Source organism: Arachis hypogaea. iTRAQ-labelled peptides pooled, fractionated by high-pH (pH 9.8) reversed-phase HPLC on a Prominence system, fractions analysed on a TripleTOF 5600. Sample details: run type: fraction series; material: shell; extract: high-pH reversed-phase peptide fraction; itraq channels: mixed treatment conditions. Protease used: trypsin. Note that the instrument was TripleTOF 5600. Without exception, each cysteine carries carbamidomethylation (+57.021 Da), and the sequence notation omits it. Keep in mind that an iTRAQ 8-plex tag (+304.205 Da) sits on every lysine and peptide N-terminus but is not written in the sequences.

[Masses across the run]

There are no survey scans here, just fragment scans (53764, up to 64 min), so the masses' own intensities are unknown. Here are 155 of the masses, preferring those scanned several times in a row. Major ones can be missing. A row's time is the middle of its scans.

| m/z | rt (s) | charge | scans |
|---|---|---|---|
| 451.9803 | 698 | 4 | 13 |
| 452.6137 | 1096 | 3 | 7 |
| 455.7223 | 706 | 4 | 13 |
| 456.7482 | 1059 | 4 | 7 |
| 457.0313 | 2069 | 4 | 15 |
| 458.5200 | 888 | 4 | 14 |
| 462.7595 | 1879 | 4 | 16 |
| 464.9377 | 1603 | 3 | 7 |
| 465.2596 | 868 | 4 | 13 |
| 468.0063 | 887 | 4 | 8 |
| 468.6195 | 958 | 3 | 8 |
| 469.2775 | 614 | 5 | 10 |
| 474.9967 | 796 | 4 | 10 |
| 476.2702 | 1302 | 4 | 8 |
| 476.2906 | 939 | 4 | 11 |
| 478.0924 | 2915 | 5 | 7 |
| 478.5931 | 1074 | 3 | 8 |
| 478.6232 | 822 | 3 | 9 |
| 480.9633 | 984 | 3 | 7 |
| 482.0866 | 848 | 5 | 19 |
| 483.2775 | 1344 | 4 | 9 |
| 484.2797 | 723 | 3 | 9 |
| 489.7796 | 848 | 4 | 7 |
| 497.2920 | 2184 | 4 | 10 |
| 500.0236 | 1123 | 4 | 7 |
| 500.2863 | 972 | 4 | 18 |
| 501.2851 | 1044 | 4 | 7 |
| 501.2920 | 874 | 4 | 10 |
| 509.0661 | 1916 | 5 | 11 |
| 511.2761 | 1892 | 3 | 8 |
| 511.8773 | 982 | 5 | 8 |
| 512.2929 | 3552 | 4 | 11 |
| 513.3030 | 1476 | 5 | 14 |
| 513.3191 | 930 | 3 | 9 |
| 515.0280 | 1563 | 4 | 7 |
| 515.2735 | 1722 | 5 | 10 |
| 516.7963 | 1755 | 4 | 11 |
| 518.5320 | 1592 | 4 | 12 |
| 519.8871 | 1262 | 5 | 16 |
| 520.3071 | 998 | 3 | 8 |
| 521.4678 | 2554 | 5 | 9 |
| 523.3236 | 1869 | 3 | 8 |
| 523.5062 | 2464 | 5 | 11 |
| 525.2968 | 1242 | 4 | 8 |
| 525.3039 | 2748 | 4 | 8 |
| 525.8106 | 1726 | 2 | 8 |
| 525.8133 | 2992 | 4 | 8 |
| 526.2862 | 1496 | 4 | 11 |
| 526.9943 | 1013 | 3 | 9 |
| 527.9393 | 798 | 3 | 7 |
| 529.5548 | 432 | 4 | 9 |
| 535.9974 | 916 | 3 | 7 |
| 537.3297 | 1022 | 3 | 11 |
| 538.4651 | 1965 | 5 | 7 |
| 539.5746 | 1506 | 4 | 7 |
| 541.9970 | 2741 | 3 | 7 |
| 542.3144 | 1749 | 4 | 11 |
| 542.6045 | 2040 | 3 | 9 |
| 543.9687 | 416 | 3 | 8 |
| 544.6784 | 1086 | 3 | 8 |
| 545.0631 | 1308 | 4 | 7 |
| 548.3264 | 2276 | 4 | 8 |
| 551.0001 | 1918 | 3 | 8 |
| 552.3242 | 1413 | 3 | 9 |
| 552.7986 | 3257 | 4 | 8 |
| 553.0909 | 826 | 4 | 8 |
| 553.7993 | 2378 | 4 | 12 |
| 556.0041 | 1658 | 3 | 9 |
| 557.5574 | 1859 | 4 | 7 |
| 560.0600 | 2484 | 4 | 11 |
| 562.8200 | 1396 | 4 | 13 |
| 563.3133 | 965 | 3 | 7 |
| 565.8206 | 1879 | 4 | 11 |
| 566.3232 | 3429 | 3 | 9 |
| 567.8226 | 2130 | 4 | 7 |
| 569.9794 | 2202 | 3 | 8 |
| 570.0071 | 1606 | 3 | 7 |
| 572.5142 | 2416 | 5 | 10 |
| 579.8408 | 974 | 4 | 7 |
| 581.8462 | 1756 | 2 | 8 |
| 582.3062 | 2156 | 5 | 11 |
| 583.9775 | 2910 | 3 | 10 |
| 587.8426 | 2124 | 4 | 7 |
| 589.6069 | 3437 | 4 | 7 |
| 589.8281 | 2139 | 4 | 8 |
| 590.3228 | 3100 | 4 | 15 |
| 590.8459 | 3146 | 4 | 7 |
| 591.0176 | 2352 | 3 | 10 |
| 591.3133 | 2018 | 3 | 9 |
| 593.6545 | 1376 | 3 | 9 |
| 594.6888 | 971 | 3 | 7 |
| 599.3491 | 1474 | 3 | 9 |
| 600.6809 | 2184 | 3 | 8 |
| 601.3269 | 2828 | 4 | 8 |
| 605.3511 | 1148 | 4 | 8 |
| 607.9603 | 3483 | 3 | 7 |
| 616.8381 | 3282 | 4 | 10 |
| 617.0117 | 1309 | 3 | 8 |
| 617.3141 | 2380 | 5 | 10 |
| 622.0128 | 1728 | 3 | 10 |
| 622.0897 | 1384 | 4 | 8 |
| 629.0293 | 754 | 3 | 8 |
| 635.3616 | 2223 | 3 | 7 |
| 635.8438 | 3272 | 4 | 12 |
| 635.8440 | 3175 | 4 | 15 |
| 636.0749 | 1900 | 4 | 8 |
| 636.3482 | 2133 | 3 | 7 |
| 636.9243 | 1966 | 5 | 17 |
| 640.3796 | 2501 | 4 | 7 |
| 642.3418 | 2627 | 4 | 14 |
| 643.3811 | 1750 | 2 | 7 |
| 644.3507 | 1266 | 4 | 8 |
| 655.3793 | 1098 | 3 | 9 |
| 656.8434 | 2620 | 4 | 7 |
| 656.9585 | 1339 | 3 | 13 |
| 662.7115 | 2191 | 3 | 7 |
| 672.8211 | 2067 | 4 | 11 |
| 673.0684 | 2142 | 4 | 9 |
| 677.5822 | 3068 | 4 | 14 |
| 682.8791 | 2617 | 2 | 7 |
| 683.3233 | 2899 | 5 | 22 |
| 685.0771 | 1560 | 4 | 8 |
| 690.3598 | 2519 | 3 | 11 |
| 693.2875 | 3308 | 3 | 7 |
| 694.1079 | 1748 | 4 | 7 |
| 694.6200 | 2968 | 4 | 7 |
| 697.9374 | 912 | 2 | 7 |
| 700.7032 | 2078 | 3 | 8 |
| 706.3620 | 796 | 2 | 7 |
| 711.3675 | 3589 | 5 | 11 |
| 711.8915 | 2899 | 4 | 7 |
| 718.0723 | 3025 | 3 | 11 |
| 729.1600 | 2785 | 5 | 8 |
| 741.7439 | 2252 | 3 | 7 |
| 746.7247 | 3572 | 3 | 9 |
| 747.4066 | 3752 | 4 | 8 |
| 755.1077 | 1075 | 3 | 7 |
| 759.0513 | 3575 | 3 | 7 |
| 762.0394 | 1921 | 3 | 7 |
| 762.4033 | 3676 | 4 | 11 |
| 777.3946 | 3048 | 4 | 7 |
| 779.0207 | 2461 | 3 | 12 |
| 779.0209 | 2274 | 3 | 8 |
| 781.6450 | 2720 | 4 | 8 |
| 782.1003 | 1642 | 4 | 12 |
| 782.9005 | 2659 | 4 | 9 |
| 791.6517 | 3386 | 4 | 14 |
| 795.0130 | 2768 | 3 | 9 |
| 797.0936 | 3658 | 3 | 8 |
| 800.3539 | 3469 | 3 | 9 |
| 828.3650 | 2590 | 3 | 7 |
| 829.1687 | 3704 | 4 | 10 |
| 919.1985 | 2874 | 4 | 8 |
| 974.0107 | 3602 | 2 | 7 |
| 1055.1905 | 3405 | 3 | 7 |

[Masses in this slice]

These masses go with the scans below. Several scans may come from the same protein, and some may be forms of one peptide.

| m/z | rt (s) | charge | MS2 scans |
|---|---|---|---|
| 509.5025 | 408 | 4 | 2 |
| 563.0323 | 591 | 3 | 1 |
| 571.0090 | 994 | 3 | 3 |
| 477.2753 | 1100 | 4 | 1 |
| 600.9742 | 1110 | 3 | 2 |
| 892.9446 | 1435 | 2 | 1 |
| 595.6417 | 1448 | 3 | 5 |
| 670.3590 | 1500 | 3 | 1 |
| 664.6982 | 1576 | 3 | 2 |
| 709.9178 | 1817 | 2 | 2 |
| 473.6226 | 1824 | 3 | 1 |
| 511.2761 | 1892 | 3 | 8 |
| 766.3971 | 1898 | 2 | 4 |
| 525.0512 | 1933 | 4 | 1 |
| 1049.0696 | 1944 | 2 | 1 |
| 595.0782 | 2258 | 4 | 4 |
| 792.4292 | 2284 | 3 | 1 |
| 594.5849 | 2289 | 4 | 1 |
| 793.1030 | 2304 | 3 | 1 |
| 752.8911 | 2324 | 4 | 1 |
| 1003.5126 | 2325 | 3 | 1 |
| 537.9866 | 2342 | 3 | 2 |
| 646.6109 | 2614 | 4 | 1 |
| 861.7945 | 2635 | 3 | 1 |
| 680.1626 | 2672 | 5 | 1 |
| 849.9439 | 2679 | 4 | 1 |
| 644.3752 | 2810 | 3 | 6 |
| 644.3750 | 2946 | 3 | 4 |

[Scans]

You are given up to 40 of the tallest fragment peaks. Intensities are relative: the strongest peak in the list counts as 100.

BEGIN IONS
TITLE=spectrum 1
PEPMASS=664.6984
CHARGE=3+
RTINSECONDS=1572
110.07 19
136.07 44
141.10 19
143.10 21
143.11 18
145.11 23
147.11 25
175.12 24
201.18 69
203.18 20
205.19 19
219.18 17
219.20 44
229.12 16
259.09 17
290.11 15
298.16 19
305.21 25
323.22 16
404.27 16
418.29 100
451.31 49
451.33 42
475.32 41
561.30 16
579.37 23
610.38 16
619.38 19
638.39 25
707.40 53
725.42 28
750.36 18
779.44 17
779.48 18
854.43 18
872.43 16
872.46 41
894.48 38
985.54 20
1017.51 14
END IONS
Ions assigned: 451.31 -> y(1); 579.37 -> y(2); 894.48 -> y(5); 418.29 -> b(1); 475.32 -> b(2); 638.39 -> b(3); 725.42 -> b(4); 872.46 -> b(5); 985.54 -> b(6); 707.40 -> b(4)-H2O; 854.43 -> b(5)-H2O; 610.38 -> a(3); 229.12 -> internal LD; 136.07 -> imm. Y; 305.21 -> whole tag
ID: IGYSM[+15.9949]ILDAEQK (confidence 99%)
Protein: Cysteine synthase (Ahy_A03g011429, A0A445DQT8)

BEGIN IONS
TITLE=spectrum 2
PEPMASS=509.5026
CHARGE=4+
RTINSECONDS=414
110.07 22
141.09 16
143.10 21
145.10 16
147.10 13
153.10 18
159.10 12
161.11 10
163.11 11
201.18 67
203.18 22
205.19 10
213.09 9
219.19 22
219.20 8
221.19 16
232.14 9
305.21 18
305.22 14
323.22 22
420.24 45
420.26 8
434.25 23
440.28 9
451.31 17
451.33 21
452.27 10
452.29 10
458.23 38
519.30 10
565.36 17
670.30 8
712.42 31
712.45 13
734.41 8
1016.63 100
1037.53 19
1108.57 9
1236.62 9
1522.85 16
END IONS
Ions assigned: 232.14 -> y(2); 458.23 -> y(4); 670.30 -> y(6); 1037.53 -> b(6); 1108.57 -> b(7); 1236.62 -> b(8)
ID: QFGREDAQEPDPEGR (confidence 90%)
Protein: Thylakoid lumenal 29 kDa protein, chloroplastic (Ahy_B07g086175, A0A444Y967)

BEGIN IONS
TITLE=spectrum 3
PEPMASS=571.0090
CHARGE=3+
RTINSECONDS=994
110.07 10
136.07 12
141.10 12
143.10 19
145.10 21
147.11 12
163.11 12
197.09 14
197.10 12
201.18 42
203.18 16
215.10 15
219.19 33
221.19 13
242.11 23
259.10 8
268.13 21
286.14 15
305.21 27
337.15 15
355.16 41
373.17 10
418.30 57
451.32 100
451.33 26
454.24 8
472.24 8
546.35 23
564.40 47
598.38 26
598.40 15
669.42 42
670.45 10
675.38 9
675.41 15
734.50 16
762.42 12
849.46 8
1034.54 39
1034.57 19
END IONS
Ions assigned: 451.32 -> y(1); 564.40 -> y(2); 734.50 -> y(4); 418.30 -> b(1); 546.35 -> b(2); 675.41 -> b(3); 762.42 -> b(4); 849.46 -> b(5); 1034.54 -> b(7); 305.21 -> whole tag
ID: IQESSQGLLK (confidence 99%)
Protein: Lipoxygenase (Ahy_A09g045390, A0A445BMA0)

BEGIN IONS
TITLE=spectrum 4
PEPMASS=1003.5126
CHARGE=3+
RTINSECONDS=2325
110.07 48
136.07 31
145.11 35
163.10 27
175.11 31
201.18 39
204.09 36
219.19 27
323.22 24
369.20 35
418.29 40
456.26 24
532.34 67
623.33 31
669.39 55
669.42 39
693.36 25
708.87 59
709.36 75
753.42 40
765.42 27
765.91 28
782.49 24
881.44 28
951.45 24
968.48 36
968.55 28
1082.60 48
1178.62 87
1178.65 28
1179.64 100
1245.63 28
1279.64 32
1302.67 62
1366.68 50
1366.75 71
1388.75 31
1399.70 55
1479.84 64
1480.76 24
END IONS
Ions assigned: 175.11 -> y(1); 881.44 -> y(7); 968.48 -> y(8); 1178.62 -> y(10); 1279.64 -> y(11); 1366.68 -> y(12); 418.29 -> b(1); 532.34 -> b(2); 669.39 -> b(3); 782.49 -> b(4); 456.26 -> b(5)²⁺; 968.55 -> b(6); 1082.60 -> b(7); 1245.63 -> b(8); 623.33 -> b(8)²⁺; 1302.67 -> b(9); 708.87 -> b(10)²⁺; 951.45 -> y(8)-NH3; 1399.70 -> b(10)-NH3; 110.07 -> imm. H; 136.07 -> imm. Y
ID: LNHIEGNYGNILSTPLSQSQSLYR (confidence 99%)
Protein: Nuclear pore complex protein NUP1 (Ahy_A07g032589, A0A445C747)

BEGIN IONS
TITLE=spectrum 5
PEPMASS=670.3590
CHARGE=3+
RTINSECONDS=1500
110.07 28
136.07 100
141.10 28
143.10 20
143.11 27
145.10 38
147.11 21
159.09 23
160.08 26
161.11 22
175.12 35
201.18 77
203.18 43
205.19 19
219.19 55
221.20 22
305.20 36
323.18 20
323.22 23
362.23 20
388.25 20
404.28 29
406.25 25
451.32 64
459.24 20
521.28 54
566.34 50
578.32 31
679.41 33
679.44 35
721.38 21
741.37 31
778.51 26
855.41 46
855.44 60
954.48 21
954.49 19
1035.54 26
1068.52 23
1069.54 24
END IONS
Ions assigned: 451.32 -> y(1); 566.34 -> y(2); 679.44 -> y(3); 778.51 -> y(4); 406.25 -> b(1); 521.28 -> b(2); 578.32 -> b(3); 741.37 -> b(4); 855.41 -> b(5); 954.48 -> b(6); 1068.52 -> b(7)
ID: TN[+0.9840]GYNVNYVLDK (confidence 99%)
Protein: Aldose 1-epimerase (Ahy_B10g105459, A0A444X861)

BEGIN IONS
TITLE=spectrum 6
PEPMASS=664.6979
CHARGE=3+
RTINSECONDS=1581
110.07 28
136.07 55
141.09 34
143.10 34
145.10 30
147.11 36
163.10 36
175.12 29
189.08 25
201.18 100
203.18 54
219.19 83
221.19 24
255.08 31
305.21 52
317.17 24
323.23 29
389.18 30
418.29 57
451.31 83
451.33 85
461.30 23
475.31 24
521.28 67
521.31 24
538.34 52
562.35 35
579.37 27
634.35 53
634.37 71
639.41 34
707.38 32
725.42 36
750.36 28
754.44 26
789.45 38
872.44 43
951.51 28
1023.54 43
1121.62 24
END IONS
Same precursor as scan 1 and at about the same time. Recurring here: scan 1's b(1), b(2), b(5) and y(2).
Ions assigned: 579.37 -> y(2); 418.29 -> b(1); 475.31 -> b(2); 872.44 -> b(5); 562.35 -> y(2)-NH3; 305.21 -> whole tag
ID: IGYSM[+15.9949]ILDAEQK (confidence 90%)
Protein: Cysteine synthase (Ahy_A03g011429, A0A445DQT8)

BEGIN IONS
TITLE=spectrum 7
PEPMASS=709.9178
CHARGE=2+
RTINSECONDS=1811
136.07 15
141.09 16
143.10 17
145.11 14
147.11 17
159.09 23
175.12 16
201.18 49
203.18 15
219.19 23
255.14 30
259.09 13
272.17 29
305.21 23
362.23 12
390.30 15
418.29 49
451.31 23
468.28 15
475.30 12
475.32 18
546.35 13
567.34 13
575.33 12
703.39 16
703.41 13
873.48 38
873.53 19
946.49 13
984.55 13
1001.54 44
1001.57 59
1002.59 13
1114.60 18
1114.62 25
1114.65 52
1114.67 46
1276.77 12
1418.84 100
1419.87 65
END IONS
Ions assigned: 175.12 -> y(1); 272.17 -> y(2); 575.33 -> y(5); 703.39 -> y(7); 873.48 -> y(9); 1001.54 -> y(10); 418.29 -> b(1); 546.35 -> b(2); 255.14 -> y(2)-NH3; 390.30 -> a(1); 1418.84 -> precursor
ID: IQGIGAGFVPR (confidence 99%)
Protein: Cysteine synthase (Ahy_A03g011429, A0A445DQT8)

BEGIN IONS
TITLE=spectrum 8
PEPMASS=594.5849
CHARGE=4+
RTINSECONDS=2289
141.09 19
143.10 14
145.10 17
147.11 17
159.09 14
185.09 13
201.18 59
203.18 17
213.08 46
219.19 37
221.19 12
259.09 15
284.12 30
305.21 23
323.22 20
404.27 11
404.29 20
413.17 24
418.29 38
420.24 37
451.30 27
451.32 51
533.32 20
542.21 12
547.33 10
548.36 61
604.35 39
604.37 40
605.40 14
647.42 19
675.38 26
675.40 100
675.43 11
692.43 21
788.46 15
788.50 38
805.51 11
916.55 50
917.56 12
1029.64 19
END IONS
Ions assigned: 451.32 -> y(1); 548.36 -> y(2); 605.40 -> y(3); 692.43 -> y(4); 805.51 -> y(5); 418.29 -> b(1); 604.35 -> b(3); 675.40 -> b(4); 788.50 -> b(5); 916.55 -> b(6); 1029.64 -> b(7); 413.17 -> internal PDAE; 542.21 -> internal PDAEE
ID: LEGAIQIPDAEELSGPK (confidence 99%)
Protein: DUF5110 domain-containing protein (Ahy_Scaffold1g107315, A0A444WVB5)

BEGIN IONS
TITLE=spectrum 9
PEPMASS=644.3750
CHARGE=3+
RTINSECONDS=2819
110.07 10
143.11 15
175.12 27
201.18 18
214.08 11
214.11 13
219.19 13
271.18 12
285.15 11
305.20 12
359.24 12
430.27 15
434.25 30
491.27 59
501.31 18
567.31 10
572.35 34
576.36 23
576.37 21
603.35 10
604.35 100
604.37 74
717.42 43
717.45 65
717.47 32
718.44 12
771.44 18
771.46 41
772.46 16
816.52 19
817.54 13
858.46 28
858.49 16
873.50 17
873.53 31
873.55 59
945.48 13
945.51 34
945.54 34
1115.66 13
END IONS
Ions assigned: 175.12 -> y(1); 359.24 -> y(3); 430.27 -> y(4); 501.31 -> y(5); 572.35 -> y(6); 771.44 -> y(9); 858.49 -> y(10); 945.51 -> y(11); 434.25 -> b(1); 491.27 -> b(2); 604.37 -> b(3); 717.45 -> b(4); 816.52 -> b(5); 873.53 -> b(6); 271.18 -> y(2)-NH3; 576.37 -> a(3)
ID: EGLLVGISSGAAAAAAIR (confidence 99%)
Protein: Cysteine synthase (Ahy_A03g011429, A0A445DQT8)

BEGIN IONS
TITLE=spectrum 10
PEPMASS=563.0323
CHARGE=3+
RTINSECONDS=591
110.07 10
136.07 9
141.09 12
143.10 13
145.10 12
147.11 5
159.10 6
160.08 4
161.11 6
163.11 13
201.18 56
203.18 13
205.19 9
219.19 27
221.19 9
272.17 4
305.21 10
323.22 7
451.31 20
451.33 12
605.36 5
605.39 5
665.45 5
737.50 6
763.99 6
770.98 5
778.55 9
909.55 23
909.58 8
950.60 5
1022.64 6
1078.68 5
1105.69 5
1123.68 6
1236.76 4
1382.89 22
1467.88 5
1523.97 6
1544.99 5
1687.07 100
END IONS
Ions assigned: 451.33 -> y(1); 665.45 -> y(3); 778.55 -> y(4); 950.60 -> y(6); 737.50 -> b(1); 909.55 -> b(3); 1022.64 -> b(4); 1123.68 -> b(5); 1236.76 -> b(6); 1105.69 -> b(5)-H2O; 1687.07 -> precursor; 305.21 -> whole tag
ID: KGDLTLK (confidence 98%)
Protein: Aldose 1-epimerase (Ahy_B10g105459, A0A444X861)

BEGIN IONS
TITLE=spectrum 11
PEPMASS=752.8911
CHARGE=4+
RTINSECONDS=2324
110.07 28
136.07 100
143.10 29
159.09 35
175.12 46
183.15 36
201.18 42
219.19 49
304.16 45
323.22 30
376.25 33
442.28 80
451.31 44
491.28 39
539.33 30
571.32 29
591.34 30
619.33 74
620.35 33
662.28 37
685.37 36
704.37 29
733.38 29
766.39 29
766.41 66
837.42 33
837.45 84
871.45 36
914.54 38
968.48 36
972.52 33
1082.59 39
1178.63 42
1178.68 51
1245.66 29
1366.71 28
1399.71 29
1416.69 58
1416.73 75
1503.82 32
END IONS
The same neutral mass as scan 4, in a different charge state and at about the same time. Shared peaks include scan 4's b(7), y(1), y(8) and y(10).
Ions assigned: 175.12 -> y(1); 968.48 -> y(8); 1178.63 -> y(10); 1366.71 -> y(12); 1082.59 -> b(7); 1245.66 -> b(8); 1416.73 -> b(10); 1399.71 -> b(10)-NH3; 136.07 -> imm. Y
ID: LNHIEGNYGNILSTPLSQSQSLYR (confidence 90%)
Protein: Nuclear pore complex protein NUP1 (Ahy_A07g032589, A0A445C747)
Probable co-eluting peptide: ADGAFAISEDTWNEPLGR, 3+, precursor 751.70. Ions: 442.28 -> y(4); 491.28 -> b(2); 571.32 -> y(5); 766.41 -> b(5); 837.45 -> b(6); 871.45 -> y(7); 1416.69 -> y(12)

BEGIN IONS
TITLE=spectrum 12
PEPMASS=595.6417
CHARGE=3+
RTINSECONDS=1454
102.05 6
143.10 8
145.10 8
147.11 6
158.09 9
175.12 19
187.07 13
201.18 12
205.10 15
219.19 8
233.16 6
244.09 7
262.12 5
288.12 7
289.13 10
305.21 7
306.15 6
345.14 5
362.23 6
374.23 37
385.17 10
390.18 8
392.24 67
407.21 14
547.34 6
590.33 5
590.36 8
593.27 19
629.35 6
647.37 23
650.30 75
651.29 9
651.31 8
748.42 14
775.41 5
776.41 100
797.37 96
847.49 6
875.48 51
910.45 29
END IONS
Ions assigned: 175.12 -> y(1); 306.15 -> y(2); 407.21 -> y(3); 593.27 -> y(5); 650.30 -> y(6); 797.37 -> y(7); 910.45 -> y(8); 392.24 -> b(1); 590.36 -> b(3); 647.37 -> b(4); 776.41 -> b(5); 875.48 -> b(6); 158.09 -> y(1)-NH3; 289.13 -> y(2)-NH3; 390.18 -> y(3)-NH3; 629.35 -> b(4)-H2O; 748.42 -> a(5); 847.49 -> a(6); 205.10 -> internal FG; 262.12 -> internal FGG; 345.14 -> internal GGET; 385.17 -> internal PTGE
ID: SPTGEVIFGGETMR (confidence 99%)
Protein: Photosystem II D2 protein (DS421_19g655850, A0A6B9V8M8)

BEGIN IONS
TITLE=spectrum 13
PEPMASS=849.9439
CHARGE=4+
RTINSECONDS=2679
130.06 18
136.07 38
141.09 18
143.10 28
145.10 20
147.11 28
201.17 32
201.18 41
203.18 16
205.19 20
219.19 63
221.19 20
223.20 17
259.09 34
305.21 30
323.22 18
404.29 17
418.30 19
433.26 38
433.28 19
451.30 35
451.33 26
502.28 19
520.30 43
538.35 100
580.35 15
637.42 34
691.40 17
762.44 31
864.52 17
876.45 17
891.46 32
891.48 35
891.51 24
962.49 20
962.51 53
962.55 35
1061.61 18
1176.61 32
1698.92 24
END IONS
Ions assigned: 451.33 -> y(1); 538.35 -> y(2); 637.42 -> y(3); 433.28 -> b(1); 520.30 -> b(2); 762.44 -> b(4); 891.48 -> b(5); 962.51 -> b(6); 1176.61 -> b(8); 1698.92 -> precursor²⁺; 691.40 -> internal KEE
ID: QSLEEAVDSSSLKEEYENLVSK (confidence 90%)
Protein: acetyl-CoA carboxytransferase (accA1, E6Y6R8)

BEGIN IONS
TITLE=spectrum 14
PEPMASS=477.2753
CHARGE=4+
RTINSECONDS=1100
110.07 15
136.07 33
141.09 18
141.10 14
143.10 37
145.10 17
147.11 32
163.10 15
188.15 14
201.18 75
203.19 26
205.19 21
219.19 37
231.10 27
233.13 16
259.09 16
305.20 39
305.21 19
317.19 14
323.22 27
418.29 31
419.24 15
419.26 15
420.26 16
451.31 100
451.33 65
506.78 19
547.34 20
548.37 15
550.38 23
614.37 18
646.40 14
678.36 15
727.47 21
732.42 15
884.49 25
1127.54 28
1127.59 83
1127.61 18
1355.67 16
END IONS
Ions assigned: 451.33 -> y(1); 550.38 -> y(2); 884.49 -> b(4); 506.78 -> b(5)²⁺; 1127.59 -> b(6); 1355.67 -> b(8); 678.36 -> b(8)²⁺; 727.47 -> a(3); 305.21 -> whole tag
ID: RFFEQDVEVK selected as M+1 (confidence 95%)
Protein: Fe2OG dioxygenase domain-containing protein (Ahy_B08g091930, A0A444Y2V4)

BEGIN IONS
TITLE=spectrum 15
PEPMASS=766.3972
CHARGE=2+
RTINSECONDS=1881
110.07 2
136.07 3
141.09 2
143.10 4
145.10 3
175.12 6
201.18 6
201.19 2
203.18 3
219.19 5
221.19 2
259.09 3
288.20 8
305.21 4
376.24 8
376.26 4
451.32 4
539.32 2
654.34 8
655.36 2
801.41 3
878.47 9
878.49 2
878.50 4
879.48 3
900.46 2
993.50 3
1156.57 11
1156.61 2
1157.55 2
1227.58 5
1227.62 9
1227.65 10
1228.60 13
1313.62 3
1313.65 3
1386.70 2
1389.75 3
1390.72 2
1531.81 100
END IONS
Ions assigned: 175.12 -> y(1); 288.20 -> y(2); 878.47 -> y(7); 993.50 -> y(8); 1156.57 -> y(9); 376.24 -> b(1); 539.32 -> b(2); 654.34 -> b(3); 801.41 -> b(4); 1227.58 -> b(8)-NH3; 1531.81 -> precursor; 305.21 -> whole tag
ID: AYDFVSQEIR (confidence 99%)
Protein: Photosystem II D2 protein (DS421_19g655850, A0A6B9V8M8)

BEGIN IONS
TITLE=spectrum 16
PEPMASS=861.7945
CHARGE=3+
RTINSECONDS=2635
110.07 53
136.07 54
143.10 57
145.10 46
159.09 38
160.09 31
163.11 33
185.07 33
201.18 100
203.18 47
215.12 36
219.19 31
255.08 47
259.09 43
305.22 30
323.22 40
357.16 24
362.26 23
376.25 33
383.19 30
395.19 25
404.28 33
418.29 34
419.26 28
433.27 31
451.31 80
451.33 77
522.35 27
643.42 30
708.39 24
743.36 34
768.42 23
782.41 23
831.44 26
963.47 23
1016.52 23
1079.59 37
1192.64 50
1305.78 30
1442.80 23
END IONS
Ions assigned: 451.31 -> y(1); 376.25 -> b(1); 433.27 -> b(2); 643.42 -> b(4); 1192.64 -> b(9); 1442.80 -> b(11); 136.07 -> imm. Y
ID: AGPISYADLIHYAAQSAVK (confidence 90%)
Protein: Thylakoid lumenal 29 kDa protein, chloroplastic (Ahy_B07g086175, A0A444Y967)

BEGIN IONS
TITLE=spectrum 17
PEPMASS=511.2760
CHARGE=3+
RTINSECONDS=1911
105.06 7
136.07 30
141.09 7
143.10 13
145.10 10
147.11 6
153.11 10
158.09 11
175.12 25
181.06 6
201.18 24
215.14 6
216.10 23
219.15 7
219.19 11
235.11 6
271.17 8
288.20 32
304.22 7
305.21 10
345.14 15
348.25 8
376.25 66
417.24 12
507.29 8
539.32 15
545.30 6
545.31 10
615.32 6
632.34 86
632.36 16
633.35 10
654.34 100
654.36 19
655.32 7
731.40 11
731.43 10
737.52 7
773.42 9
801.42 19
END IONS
The same neutral mass as scan 15, at another charge. Recurring here: that scan's b(1), b(2), b(3), b(4), y(1) and y(2).
Ions assigned: 175.12 -> y(1); 288.20 -> y(2); 417.24 -> y(3); 545.30 -> y(4); 632.34 -> y(5); 731.40 -> y(6); 376.25 -> b(1); 539.32 -> b(2); 654.34 -> b(3); 801.42 -> b(4); 158.09 -> y(1)-NH3; 271.17 -> y(2)-NH3; 348.25 -> a(1); 216.10 -> internal SQ; 345.14 -> internal SQE
ID: AYDFVSQEIR (confidence 99%)
Protein: Photosystem II D2 protein (DS421_19g655850, A0A6B9V8M8)

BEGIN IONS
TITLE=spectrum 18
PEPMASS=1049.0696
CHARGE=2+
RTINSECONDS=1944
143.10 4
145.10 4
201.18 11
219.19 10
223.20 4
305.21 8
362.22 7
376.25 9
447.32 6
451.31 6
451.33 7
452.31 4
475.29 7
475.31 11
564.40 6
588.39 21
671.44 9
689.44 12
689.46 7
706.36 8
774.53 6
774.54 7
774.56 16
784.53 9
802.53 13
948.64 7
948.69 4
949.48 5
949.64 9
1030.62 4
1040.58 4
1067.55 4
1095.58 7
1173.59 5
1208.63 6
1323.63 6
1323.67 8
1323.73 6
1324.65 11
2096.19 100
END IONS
Ions assigned: 451.31 -> y(1); 564.40 -> y(2); 774.54 -> y(4); 376.25 -> b(1); 706.36 -> b(4); 1208.63 -> b(8); 1323.67 -> b(9); 1040.58 -> precursor-NH3²⁺; 305.21 -> whole tag
ID: ANTDNQFIDPLLK (confidence 90%)
Protein: acetyl-CoA carboxytransferase (accA1, E6Y6R8)

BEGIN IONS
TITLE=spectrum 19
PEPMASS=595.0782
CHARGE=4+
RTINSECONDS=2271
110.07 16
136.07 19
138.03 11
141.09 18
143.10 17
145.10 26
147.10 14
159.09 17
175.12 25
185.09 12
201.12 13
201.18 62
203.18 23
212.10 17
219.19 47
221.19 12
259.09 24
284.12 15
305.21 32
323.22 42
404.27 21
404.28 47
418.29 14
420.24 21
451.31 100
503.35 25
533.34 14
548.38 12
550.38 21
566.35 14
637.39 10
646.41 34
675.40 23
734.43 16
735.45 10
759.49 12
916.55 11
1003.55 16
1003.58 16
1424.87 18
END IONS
Ions assigned: 451.31 -> y(1); 548.38 -> y(2); 418.29 -> b(1); 675.40 -> b(4); 916.55 -> b(6)
ID: LEGAIQIPDAEELSGPK selected as M+2 (confidence 50%) / other (confidence 50%)
Protein: DUF5110 domain-containing protein (Ahy_Scaffold1g107315, A0A444WVB5), if the peptide is right

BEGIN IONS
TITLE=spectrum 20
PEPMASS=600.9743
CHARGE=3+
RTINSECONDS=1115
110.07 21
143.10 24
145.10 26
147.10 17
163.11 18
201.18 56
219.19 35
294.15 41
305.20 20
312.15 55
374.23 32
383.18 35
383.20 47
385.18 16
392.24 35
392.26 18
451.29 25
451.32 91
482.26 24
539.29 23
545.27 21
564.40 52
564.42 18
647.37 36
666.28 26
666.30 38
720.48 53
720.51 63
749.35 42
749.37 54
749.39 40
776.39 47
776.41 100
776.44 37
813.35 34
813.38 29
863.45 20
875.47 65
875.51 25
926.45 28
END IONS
Compared with scan 12, this peptide measures about 16.00 Da heavier. Recurring here: scan 12's b(1), b(4), b(5) and b(6). Moved by the same mass: scan 12's y(6) to 666.30, y(7) to 813.35, y(8) to 926.45.
Ions assigned: 666.30 -> y(6); 813.35 -> y(7); 926.45 -> y(8); 392.24 -> b(1); 647.37 -> b(4); 776.41 -> b(5); 875.47 -> b(6); 545.27 -> y(5)-CH4SO
ID: SPTGEVIFGGETM[+15.9949]R (confidence 90%)
Protein: Photosystem II D2 protein (DS421_19g655850, A0A6B9V8M8)

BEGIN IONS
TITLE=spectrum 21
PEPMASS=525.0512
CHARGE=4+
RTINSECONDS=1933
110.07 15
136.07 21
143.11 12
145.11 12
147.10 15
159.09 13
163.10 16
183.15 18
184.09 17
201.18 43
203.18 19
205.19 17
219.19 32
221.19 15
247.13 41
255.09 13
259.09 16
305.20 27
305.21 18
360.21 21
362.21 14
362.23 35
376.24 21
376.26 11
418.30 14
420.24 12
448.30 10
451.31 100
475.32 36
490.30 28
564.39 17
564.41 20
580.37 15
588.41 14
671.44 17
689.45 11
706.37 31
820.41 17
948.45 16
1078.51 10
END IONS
The same neutral mass as scan 18, at another charge and at about the same time. The peaks in common include that scan's b(1), b(4), y(1) and y(2).
Ions assigned: 451.31 -> y(1); 564.41 -> y(2); 376.26 -> b(1); 490.30 -> b(2); 706.37 -> b(4); 820.41 -> b(5); 948.45 -> b(6); 1078.51 -> b(7)-NH3
ID: ANTDNQFIDPLLK (confidence 99%)
Protein: acetyl-CoA carboxytransferase (accA1, E6Y6R8)

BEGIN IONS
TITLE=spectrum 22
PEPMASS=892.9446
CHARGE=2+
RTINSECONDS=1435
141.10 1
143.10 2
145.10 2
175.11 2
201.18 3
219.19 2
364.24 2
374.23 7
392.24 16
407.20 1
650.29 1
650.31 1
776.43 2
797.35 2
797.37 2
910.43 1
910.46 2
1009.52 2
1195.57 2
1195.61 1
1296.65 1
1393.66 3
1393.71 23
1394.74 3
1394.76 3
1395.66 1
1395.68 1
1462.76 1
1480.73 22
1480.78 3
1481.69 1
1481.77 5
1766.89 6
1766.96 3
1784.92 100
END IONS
The same neutral mass as scan 12, in a different charge state and at about the same time. The peaks in common include scan 12's b(1), y(3), y(6), y(7) and y(8).
Ions assigned: 407.20 -> y(3); 650.29 -> y(6); 797.35 -> y(7); 910.46 -> y(8); 1009.52 -> y(9); 1195.57 -> y(11); 1296.65 -> y(12); 1393.66 -> y(13); 392.24 -> b(1); 364.24 -> a(1)
ID: SPTGEVIFGGETMR (confidence 90%)
Protein: Photosystem II D2 protein (DS421_19g655850, A0A6B9V8M8)

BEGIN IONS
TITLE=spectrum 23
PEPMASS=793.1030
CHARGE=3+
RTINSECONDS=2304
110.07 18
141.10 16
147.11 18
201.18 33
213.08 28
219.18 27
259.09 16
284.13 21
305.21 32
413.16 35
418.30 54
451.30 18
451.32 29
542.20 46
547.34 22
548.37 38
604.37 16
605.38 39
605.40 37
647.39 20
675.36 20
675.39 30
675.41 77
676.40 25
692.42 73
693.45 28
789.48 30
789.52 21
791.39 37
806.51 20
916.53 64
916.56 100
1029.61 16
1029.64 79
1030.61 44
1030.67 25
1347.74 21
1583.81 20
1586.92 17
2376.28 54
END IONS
Ions assigned: 451.32 -> y(1); 548.37 -> y(2); 605.40 -> y(3); 692.42 -> y(4); 418.30 -> b(1); 547.34 -> b(2); 604.37 -> b(3); 675.41 -> b(4); 916.53 -> b(6); 1029.61 -> b(7); 284.13 -> internal PDA; 305.21 -> whole tag; 1030.61 -> b(7)+i
ID: LEGAIQIPDAEELSGPK selected as M+2 (confidence 98%)
Protein: DUF5110 domain-containing protein (Ahy_Scaffold1g107315, A0A444WVB5)

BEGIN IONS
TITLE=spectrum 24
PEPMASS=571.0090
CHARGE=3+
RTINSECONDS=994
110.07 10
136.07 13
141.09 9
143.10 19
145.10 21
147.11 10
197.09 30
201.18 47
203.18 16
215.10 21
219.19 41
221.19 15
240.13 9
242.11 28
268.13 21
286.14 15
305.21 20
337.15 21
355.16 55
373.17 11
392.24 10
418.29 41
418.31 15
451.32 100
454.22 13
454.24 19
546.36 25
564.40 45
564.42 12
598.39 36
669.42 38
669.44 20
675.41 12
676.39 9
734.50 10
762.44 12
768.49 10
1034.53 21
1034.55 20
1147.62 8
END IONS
The same precursor as scan 3 and at about the same time. The peaks in common include scan 3's b(2), b(3), b(7), y(1), y(2) and y(4).
Ions assigned: 451.32 -> y(1); 564.40 -> y(2); 734.50 -> y(4); 546.36 -> b(2); 675.41 -> b(3); 762.44 -> b(4); 1034.55 -> b(7); 1147.62 -> b(8)
ID: IQESSQGLLK (confidence 99%)
Protein: Lipoxygenase (Ahy_A09g045390, A0A445BMA0)

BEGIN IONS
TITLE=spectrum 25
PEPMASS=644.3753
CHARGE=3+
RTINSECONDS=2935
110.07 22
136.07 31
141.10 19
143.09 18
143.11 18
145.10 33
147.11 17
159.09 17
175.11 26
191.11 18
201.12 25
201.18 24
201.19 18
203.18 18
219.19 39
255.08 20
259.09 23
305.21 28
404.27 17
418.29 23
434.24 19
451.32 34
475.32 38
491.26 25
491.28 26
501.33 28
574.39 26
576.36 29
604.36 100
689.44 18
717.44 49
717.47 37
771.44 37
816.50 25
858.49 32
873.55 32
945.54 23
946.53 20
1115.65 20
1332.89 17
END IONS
Same precursor as scan 9, but 2 min later. Recurring here: that scan's b(2), b(3), b(4), y(9) and y(10).
Ions assigned: 771.44 -> y(9); 858.49 -> y(10); 491.28 -> b(2); 604.36 -> b(3); 717.44 -> b(4); 873.55 -> b(6); 576.36 -> a(3)
ID: EGLLVGISSGAAAAAAIR (confidence 90%)
Protein: Cysteine synthase (Ahy_A03g011429, A0A445DQT8)

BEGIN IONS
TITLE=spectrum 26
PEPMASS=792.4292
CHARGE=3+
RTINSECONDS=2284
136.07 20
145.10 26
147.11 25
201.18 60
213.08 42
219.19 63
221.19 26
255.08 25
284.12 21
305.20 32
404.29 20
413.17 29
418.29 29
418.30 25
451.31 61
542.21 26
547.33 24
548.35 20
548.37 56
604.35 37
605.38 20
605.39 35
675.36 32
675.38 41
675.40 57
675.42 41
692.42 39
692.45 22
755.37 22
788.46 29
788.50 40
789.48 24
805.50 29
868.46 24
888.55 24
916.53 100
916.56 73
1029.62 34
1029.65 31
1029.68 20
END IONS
Same neutral mass as scan 8, at another charge and at about the same time. The peaks in common include scan 8's b(4), b(6), b(7), y(1), y(2), y(3), y(4) and y(5).
Ions assigned: 451.31 -> y(1); 548.37 -> y(2); 605.39 -> y(3); 692.42 -> y(4); 805.50 -> y(5); 418.30 -> b(1); 604.35 -> b(3); 675.40 -> b(4); 916.53 -> b(6); 1029.62 -> b(7); 542.21 -> internal PDAEE
ID: LEGAIQIPDAEELSGPK (confidence 99%)
Protein: DUF5110 domain-containing protein (Ahy_Scaffold1g107315, A0A444WVB5)

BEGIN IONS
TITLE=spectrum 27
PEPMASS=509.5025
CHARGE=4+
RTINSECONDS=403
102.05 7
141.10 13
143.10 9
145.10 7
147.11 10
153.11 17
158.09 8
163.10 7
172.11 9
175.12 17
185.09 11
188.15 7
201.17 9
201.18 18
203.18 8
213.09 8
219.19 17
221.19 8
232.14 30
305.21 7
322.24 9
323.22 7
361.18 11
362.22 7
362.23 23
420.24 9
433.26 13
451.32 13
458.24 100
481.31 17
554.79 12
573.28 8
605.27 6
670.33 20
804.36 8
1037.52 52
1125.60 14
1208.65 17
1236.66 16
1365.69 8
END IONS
Same precursor as scan 2 and at about the same time. Shared peaks include scan 2's b(6), y(2) and y(4).
Ions assigned: 175.12 -> y(1); 232.14 -> y(2); 361.18 -> y(3); 458.24 -> y(4); 670.33 -> y(6); 433.26 -> b(1); 1037.52 -> b(6); 554.79 -> b(7)²⁺; 1365.69 -> b(9); 213.09 -> internal PD; 102.05 -> imm. E; 305.21 -> whole tag
ID: QFGREDAQEPDPEGR (confidence 99%)
Protein: Thylakoid lumenal 29 kDa protein, chloroplastic (Ahy_B07g086175, A0A444Y967)

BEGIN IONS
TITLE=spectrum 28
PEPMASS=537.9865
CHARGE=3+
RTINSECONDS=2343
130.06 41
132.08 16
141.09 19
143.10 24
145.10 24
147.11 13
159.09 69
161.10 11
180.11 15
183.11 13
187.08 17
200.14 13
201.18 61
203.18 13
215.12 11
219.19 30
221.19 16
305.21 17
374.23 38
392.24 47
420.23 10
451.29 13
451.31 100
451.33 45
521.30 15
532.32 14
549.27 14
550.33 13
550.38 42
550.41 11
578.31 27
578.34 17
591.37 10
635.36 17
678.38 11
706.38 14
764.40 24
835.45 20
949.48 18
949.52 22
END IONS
Ions assigned: 451.31 -> y(1); 550.38 -> y(2); 392.24 -> b(1); 578.31 -> b(2); 764.40 -> b(3); 835.45 -> b(4); 949.48 -> b(5); 550.33 -> a(2); 532.32 -> precursor-NH3³⁺; 305.21 -> whole tag
ID: SWWANLVK (confidence 99%)
Protein: DUF5110 domain-containing protein (Ahy_Scaffold1g107315, A0A444WVB5)

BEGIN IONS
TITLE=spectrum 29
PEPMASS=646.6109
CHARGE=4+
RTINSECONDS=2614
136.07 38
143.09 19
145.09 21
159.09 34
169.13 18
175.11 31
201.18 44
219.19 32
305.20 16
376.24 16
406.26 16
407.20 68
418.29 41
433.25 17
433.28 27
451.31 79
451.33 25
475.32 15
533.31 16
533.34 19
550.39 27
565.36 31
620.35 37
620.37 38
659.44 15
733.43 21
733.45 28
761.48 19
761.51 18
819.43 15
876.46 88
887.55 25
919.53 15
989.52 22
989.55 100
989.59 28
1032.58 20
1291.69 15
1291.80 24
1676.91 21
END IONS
Same neutral mass as scan 16, in a different charge state and at about the same time. Recurring here: scan 16's b(1), b(2) and y(1).
Ions assigned: 451.31 -> y(1); 550.39 -> y(2); 376.24 -> b(1); 433.28 -> b(2); 1676.91 -> b(13)
ID: AGPISYADLIHYAAQSAVK (confidence 90%)
Protein: Thylakoid lumenal 29 kDa protein, chloroplastic (Ahy_B07g086175, A0A444Y967)

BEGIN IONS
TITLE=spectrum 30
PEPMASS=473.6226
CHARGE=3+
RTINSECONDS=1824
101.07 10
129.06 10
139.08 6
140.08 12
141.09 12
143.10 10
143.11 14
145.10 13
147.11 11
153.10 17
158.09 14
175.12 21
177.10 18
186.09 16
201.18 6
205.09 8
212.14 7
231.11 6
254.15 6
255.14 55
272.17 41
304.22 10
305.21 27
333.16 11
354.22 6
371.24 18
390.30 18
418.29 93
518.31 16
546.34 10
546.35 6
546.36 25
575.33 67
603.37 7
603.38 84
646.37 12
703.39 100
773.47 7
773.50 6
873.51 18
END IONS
The same neutral mass as scan 7, in a different charge state and at about the same time. Shared peaks include scan 7's b(1), b(2), y(1), y(2), y(5) and y(7).
Ions assigned: 175.12 -> y(1); 272.17 -> y(2); 371.24 -> y(3); 518.31 -> y(4); 575.33 -> y(5); 646.37 -> y(6); 703.39 -> y(7); 873.51 -> y(9); 418.29 -> b(1); 546.36 -> b(2); 603.38 -> b(3); 773.47 -> b(5); 158.09 -> y(1)-NH3; 255.14 -> y(2)-NH3; 354.22 -> y(3)-NH3; 390.30 -> a(1); 186.09 -> internal QG; 205.09 -> internal GF; 333.16 -> internal GAGF
ID: IQGIGAGFVPR (confidence 99%)
Protein: Cysteine synthase (Ahy_A03g011429, A0A445DQT8)

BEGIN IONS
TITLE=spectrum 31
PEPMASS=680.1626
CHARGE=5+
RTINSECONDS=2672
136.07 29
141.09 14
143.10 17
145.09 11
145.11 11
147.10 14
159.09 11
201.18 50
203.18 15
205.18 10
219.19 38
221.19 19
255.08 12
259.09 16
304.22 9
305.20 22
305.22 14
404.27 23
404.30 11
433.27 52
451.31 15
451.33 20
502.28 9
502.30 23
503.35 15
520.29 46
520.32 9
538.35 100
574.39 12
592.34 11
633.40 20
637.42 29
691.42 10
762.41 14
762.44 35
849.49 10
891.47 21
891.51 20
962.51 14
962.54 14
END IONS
The same neutral mass as scan 13, at another charge and at about the same time. Recurring here: scan 13's b(2), b(4), b(5), b(6), y(2) and y(3).
Ions assigned: 538.35 -> y(2); 637.42 -> y(3); 433.27 -> b(1); 520.29 -> b(2); 633.40 -> b(3); 762.44 -> b(4); 891.47 -> b(5); 962.51 -> b(6); 502.30 -> b(2)-H2O; 259.09 -> internal EE
ID: QSLEEAVDSSSLKEEYENLVSK (confidence 90%)
Protein: acetyl-CoA carboxytransferase (accA1, E6Y6R8)

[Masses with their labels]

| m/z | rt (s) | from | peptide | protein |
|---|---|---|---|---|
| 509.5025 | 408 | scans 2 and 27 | QFGREDAQEPDPEGR | Thylakoid lumenal 29 kDa protein, chloroplastic (A0A444Y967) |
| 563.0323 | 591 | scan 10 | KGDLTLK | Aldose 1-epimerase (A0A444X861) |
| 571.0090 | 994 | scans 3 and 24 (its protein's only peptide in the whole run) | IQESSQGLLK | Lipoxygenase (A0A445BMA0) (rests on one peptide) |
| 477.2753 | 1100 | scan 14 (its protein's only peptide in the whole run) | RFFEQDVEVK selected as M+1 | Fe2OG dioxygenase domain-containing protein (A0A444Y2V4) (rests on one peptide) |
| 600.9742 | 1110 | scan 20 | SPTGEVIFGGETM[+15.9949]R | Photosystem II D2 protein (A0A6B9V8M8) |
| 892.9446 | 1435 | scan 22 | SPTGEVIFGGETMR | Photosystem II D2 protein (A0A6B9V8M8) |
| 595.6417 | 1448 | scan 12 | SPTGEVIFGGETMR | Photosystem II D2 protein (A0A6B9V8M8) |
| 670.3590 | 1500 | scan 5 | TN[+0.9840]GYNVNYVLDK | Aldose 1-epimerase (A0A444X861) |
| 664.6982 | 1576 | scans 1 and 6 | IGYSM[+15.9949]ILDAEQK | Cysteine synthase (A0A445DQT8) |
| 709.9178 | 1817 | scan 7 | IQGIGAGFVPR | Cysteine synthase (A0A445DQT8) |
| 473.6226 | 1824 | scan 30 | IQGIGAGFVPR | Cysteine synthase (A0A445DQT8) |
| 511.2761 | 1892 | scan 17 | AYDFVSQEIR | Photosystem II D2 protein (A0A6B9V8M8) |
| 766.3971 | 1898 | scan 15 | AYDFVSQEIR | Photosystem II D2 protein (A0A6B9V8M8) |
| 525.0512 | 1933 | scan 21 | ANTDNQFIDPLLK | accA1 |
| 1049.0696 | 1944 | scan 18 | ANTDNQFIDPLLK | accA1 |
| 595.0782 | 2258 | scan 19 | LEGAIQIPDAEELSGPK selected as M+2 (only a guess) | DUF5110 domain-containing protein (A0A444WVB5), if the peptide is right |
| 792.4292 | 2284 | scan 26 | LEGAIQIPDAEELSGPK | DUF5110 domain-containing protein (A0A444WVB5) |
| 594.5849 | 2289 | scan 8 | LEGAIQIPDAEELSGPK | DUF5110 domain-containing protein (A0A444WVB5) |
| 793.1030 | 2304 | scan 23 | LEGAIQIPDAEELSGPK selected as M+2 | DUF5110 domain-containing protein (A0A444WVB5) |
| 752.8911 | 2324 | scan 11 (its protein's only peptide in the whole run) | LNHIEGNYGNILSTPLSQSQSLYR | Nuclear pore complex protein NUP1 (A0A445C747) (rests on one peptide) |
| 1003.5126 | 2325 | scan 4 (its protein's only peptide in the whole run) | LNHIEGNYGNILSTPLSQSQSLYR | Nuclear pore complex protein NUP1 (A0A445C747) (rests on one peptide) |
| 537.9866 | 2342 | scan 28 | SWWANLVK | DUF5110 domain-containing protein (A0A444WVB5) |
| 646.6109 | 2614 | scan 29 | AGPISYADLIHYAAQSAVK | Thylakoid lumenal 29 kDa protein, chloroplastic (A0A444Y967) |
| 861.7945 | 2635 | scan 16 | AGPISYADLIHYAAQSAVK | Thylakoid lumenal 29 kDa protein, chloroplastic (A0A444Y967) |
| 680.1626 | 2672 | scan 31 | QSLEEAVDSSSLKEEYENLVSK | accA1 |
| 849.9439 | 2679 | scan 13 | QSLEEAVDSSSLKEEYENLVSK | accA1 |
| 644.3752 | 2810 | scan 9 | EGLLVGISSGAAAAAAIR | Cysteine synthase (A0A445DQT8) |
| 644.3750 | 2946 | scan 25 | EGLLVGISSGAAAAAAIR | Cysteine synthase (A0A445DQT8) |

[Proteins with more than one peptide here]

- Scans 1, 6, 7, 9, 25 and 30: 3 peptides of Cysteine synthase (Ahy_A03g011429, A0A445DQT8). These scans cover residues 135-146, 309-319 and 348-365 of its 408 residues.
- Scans 2, 16, 27 and 29: 2 peptides of Thylakoid lumenal 29 kDa protein, chloroplastic (Ahy_B07g086175, A0A444Y967). These scans cover residues 179-197 and 234-248 of its 354 residues.
- Scans 5 and 10: 2 peptides of Aldose 1-epimerase (Ahy_B10g105459, A0A444X861). These scans cover residues 38-44 and 259-270 of its 797 residues.
- Scans 8, 23, 26 and 28: 2 peptides of DUF5110 domain-containing protein (Ahy_Scaffold1g107315, A0A444WVB5). These scans cover residues 372-379 and 781-797 of its 1038 residues. Scan 19 may belong here too.
- Scans 12, 15, 17, 20 and 22: 2 peptides of Photosystem II D2 protein (DS421_19g655850, A0A6B9V8M8). These scans cover residues 296-305 and 557-570 of its 686 residues.
- Scans 13, 18, 21 and 31: 2 peptides of acetyl-CoA carboxytransferase (accA1, E6Y6R8). These scans cover residues 496-508 and 704-725 of its 753 residues.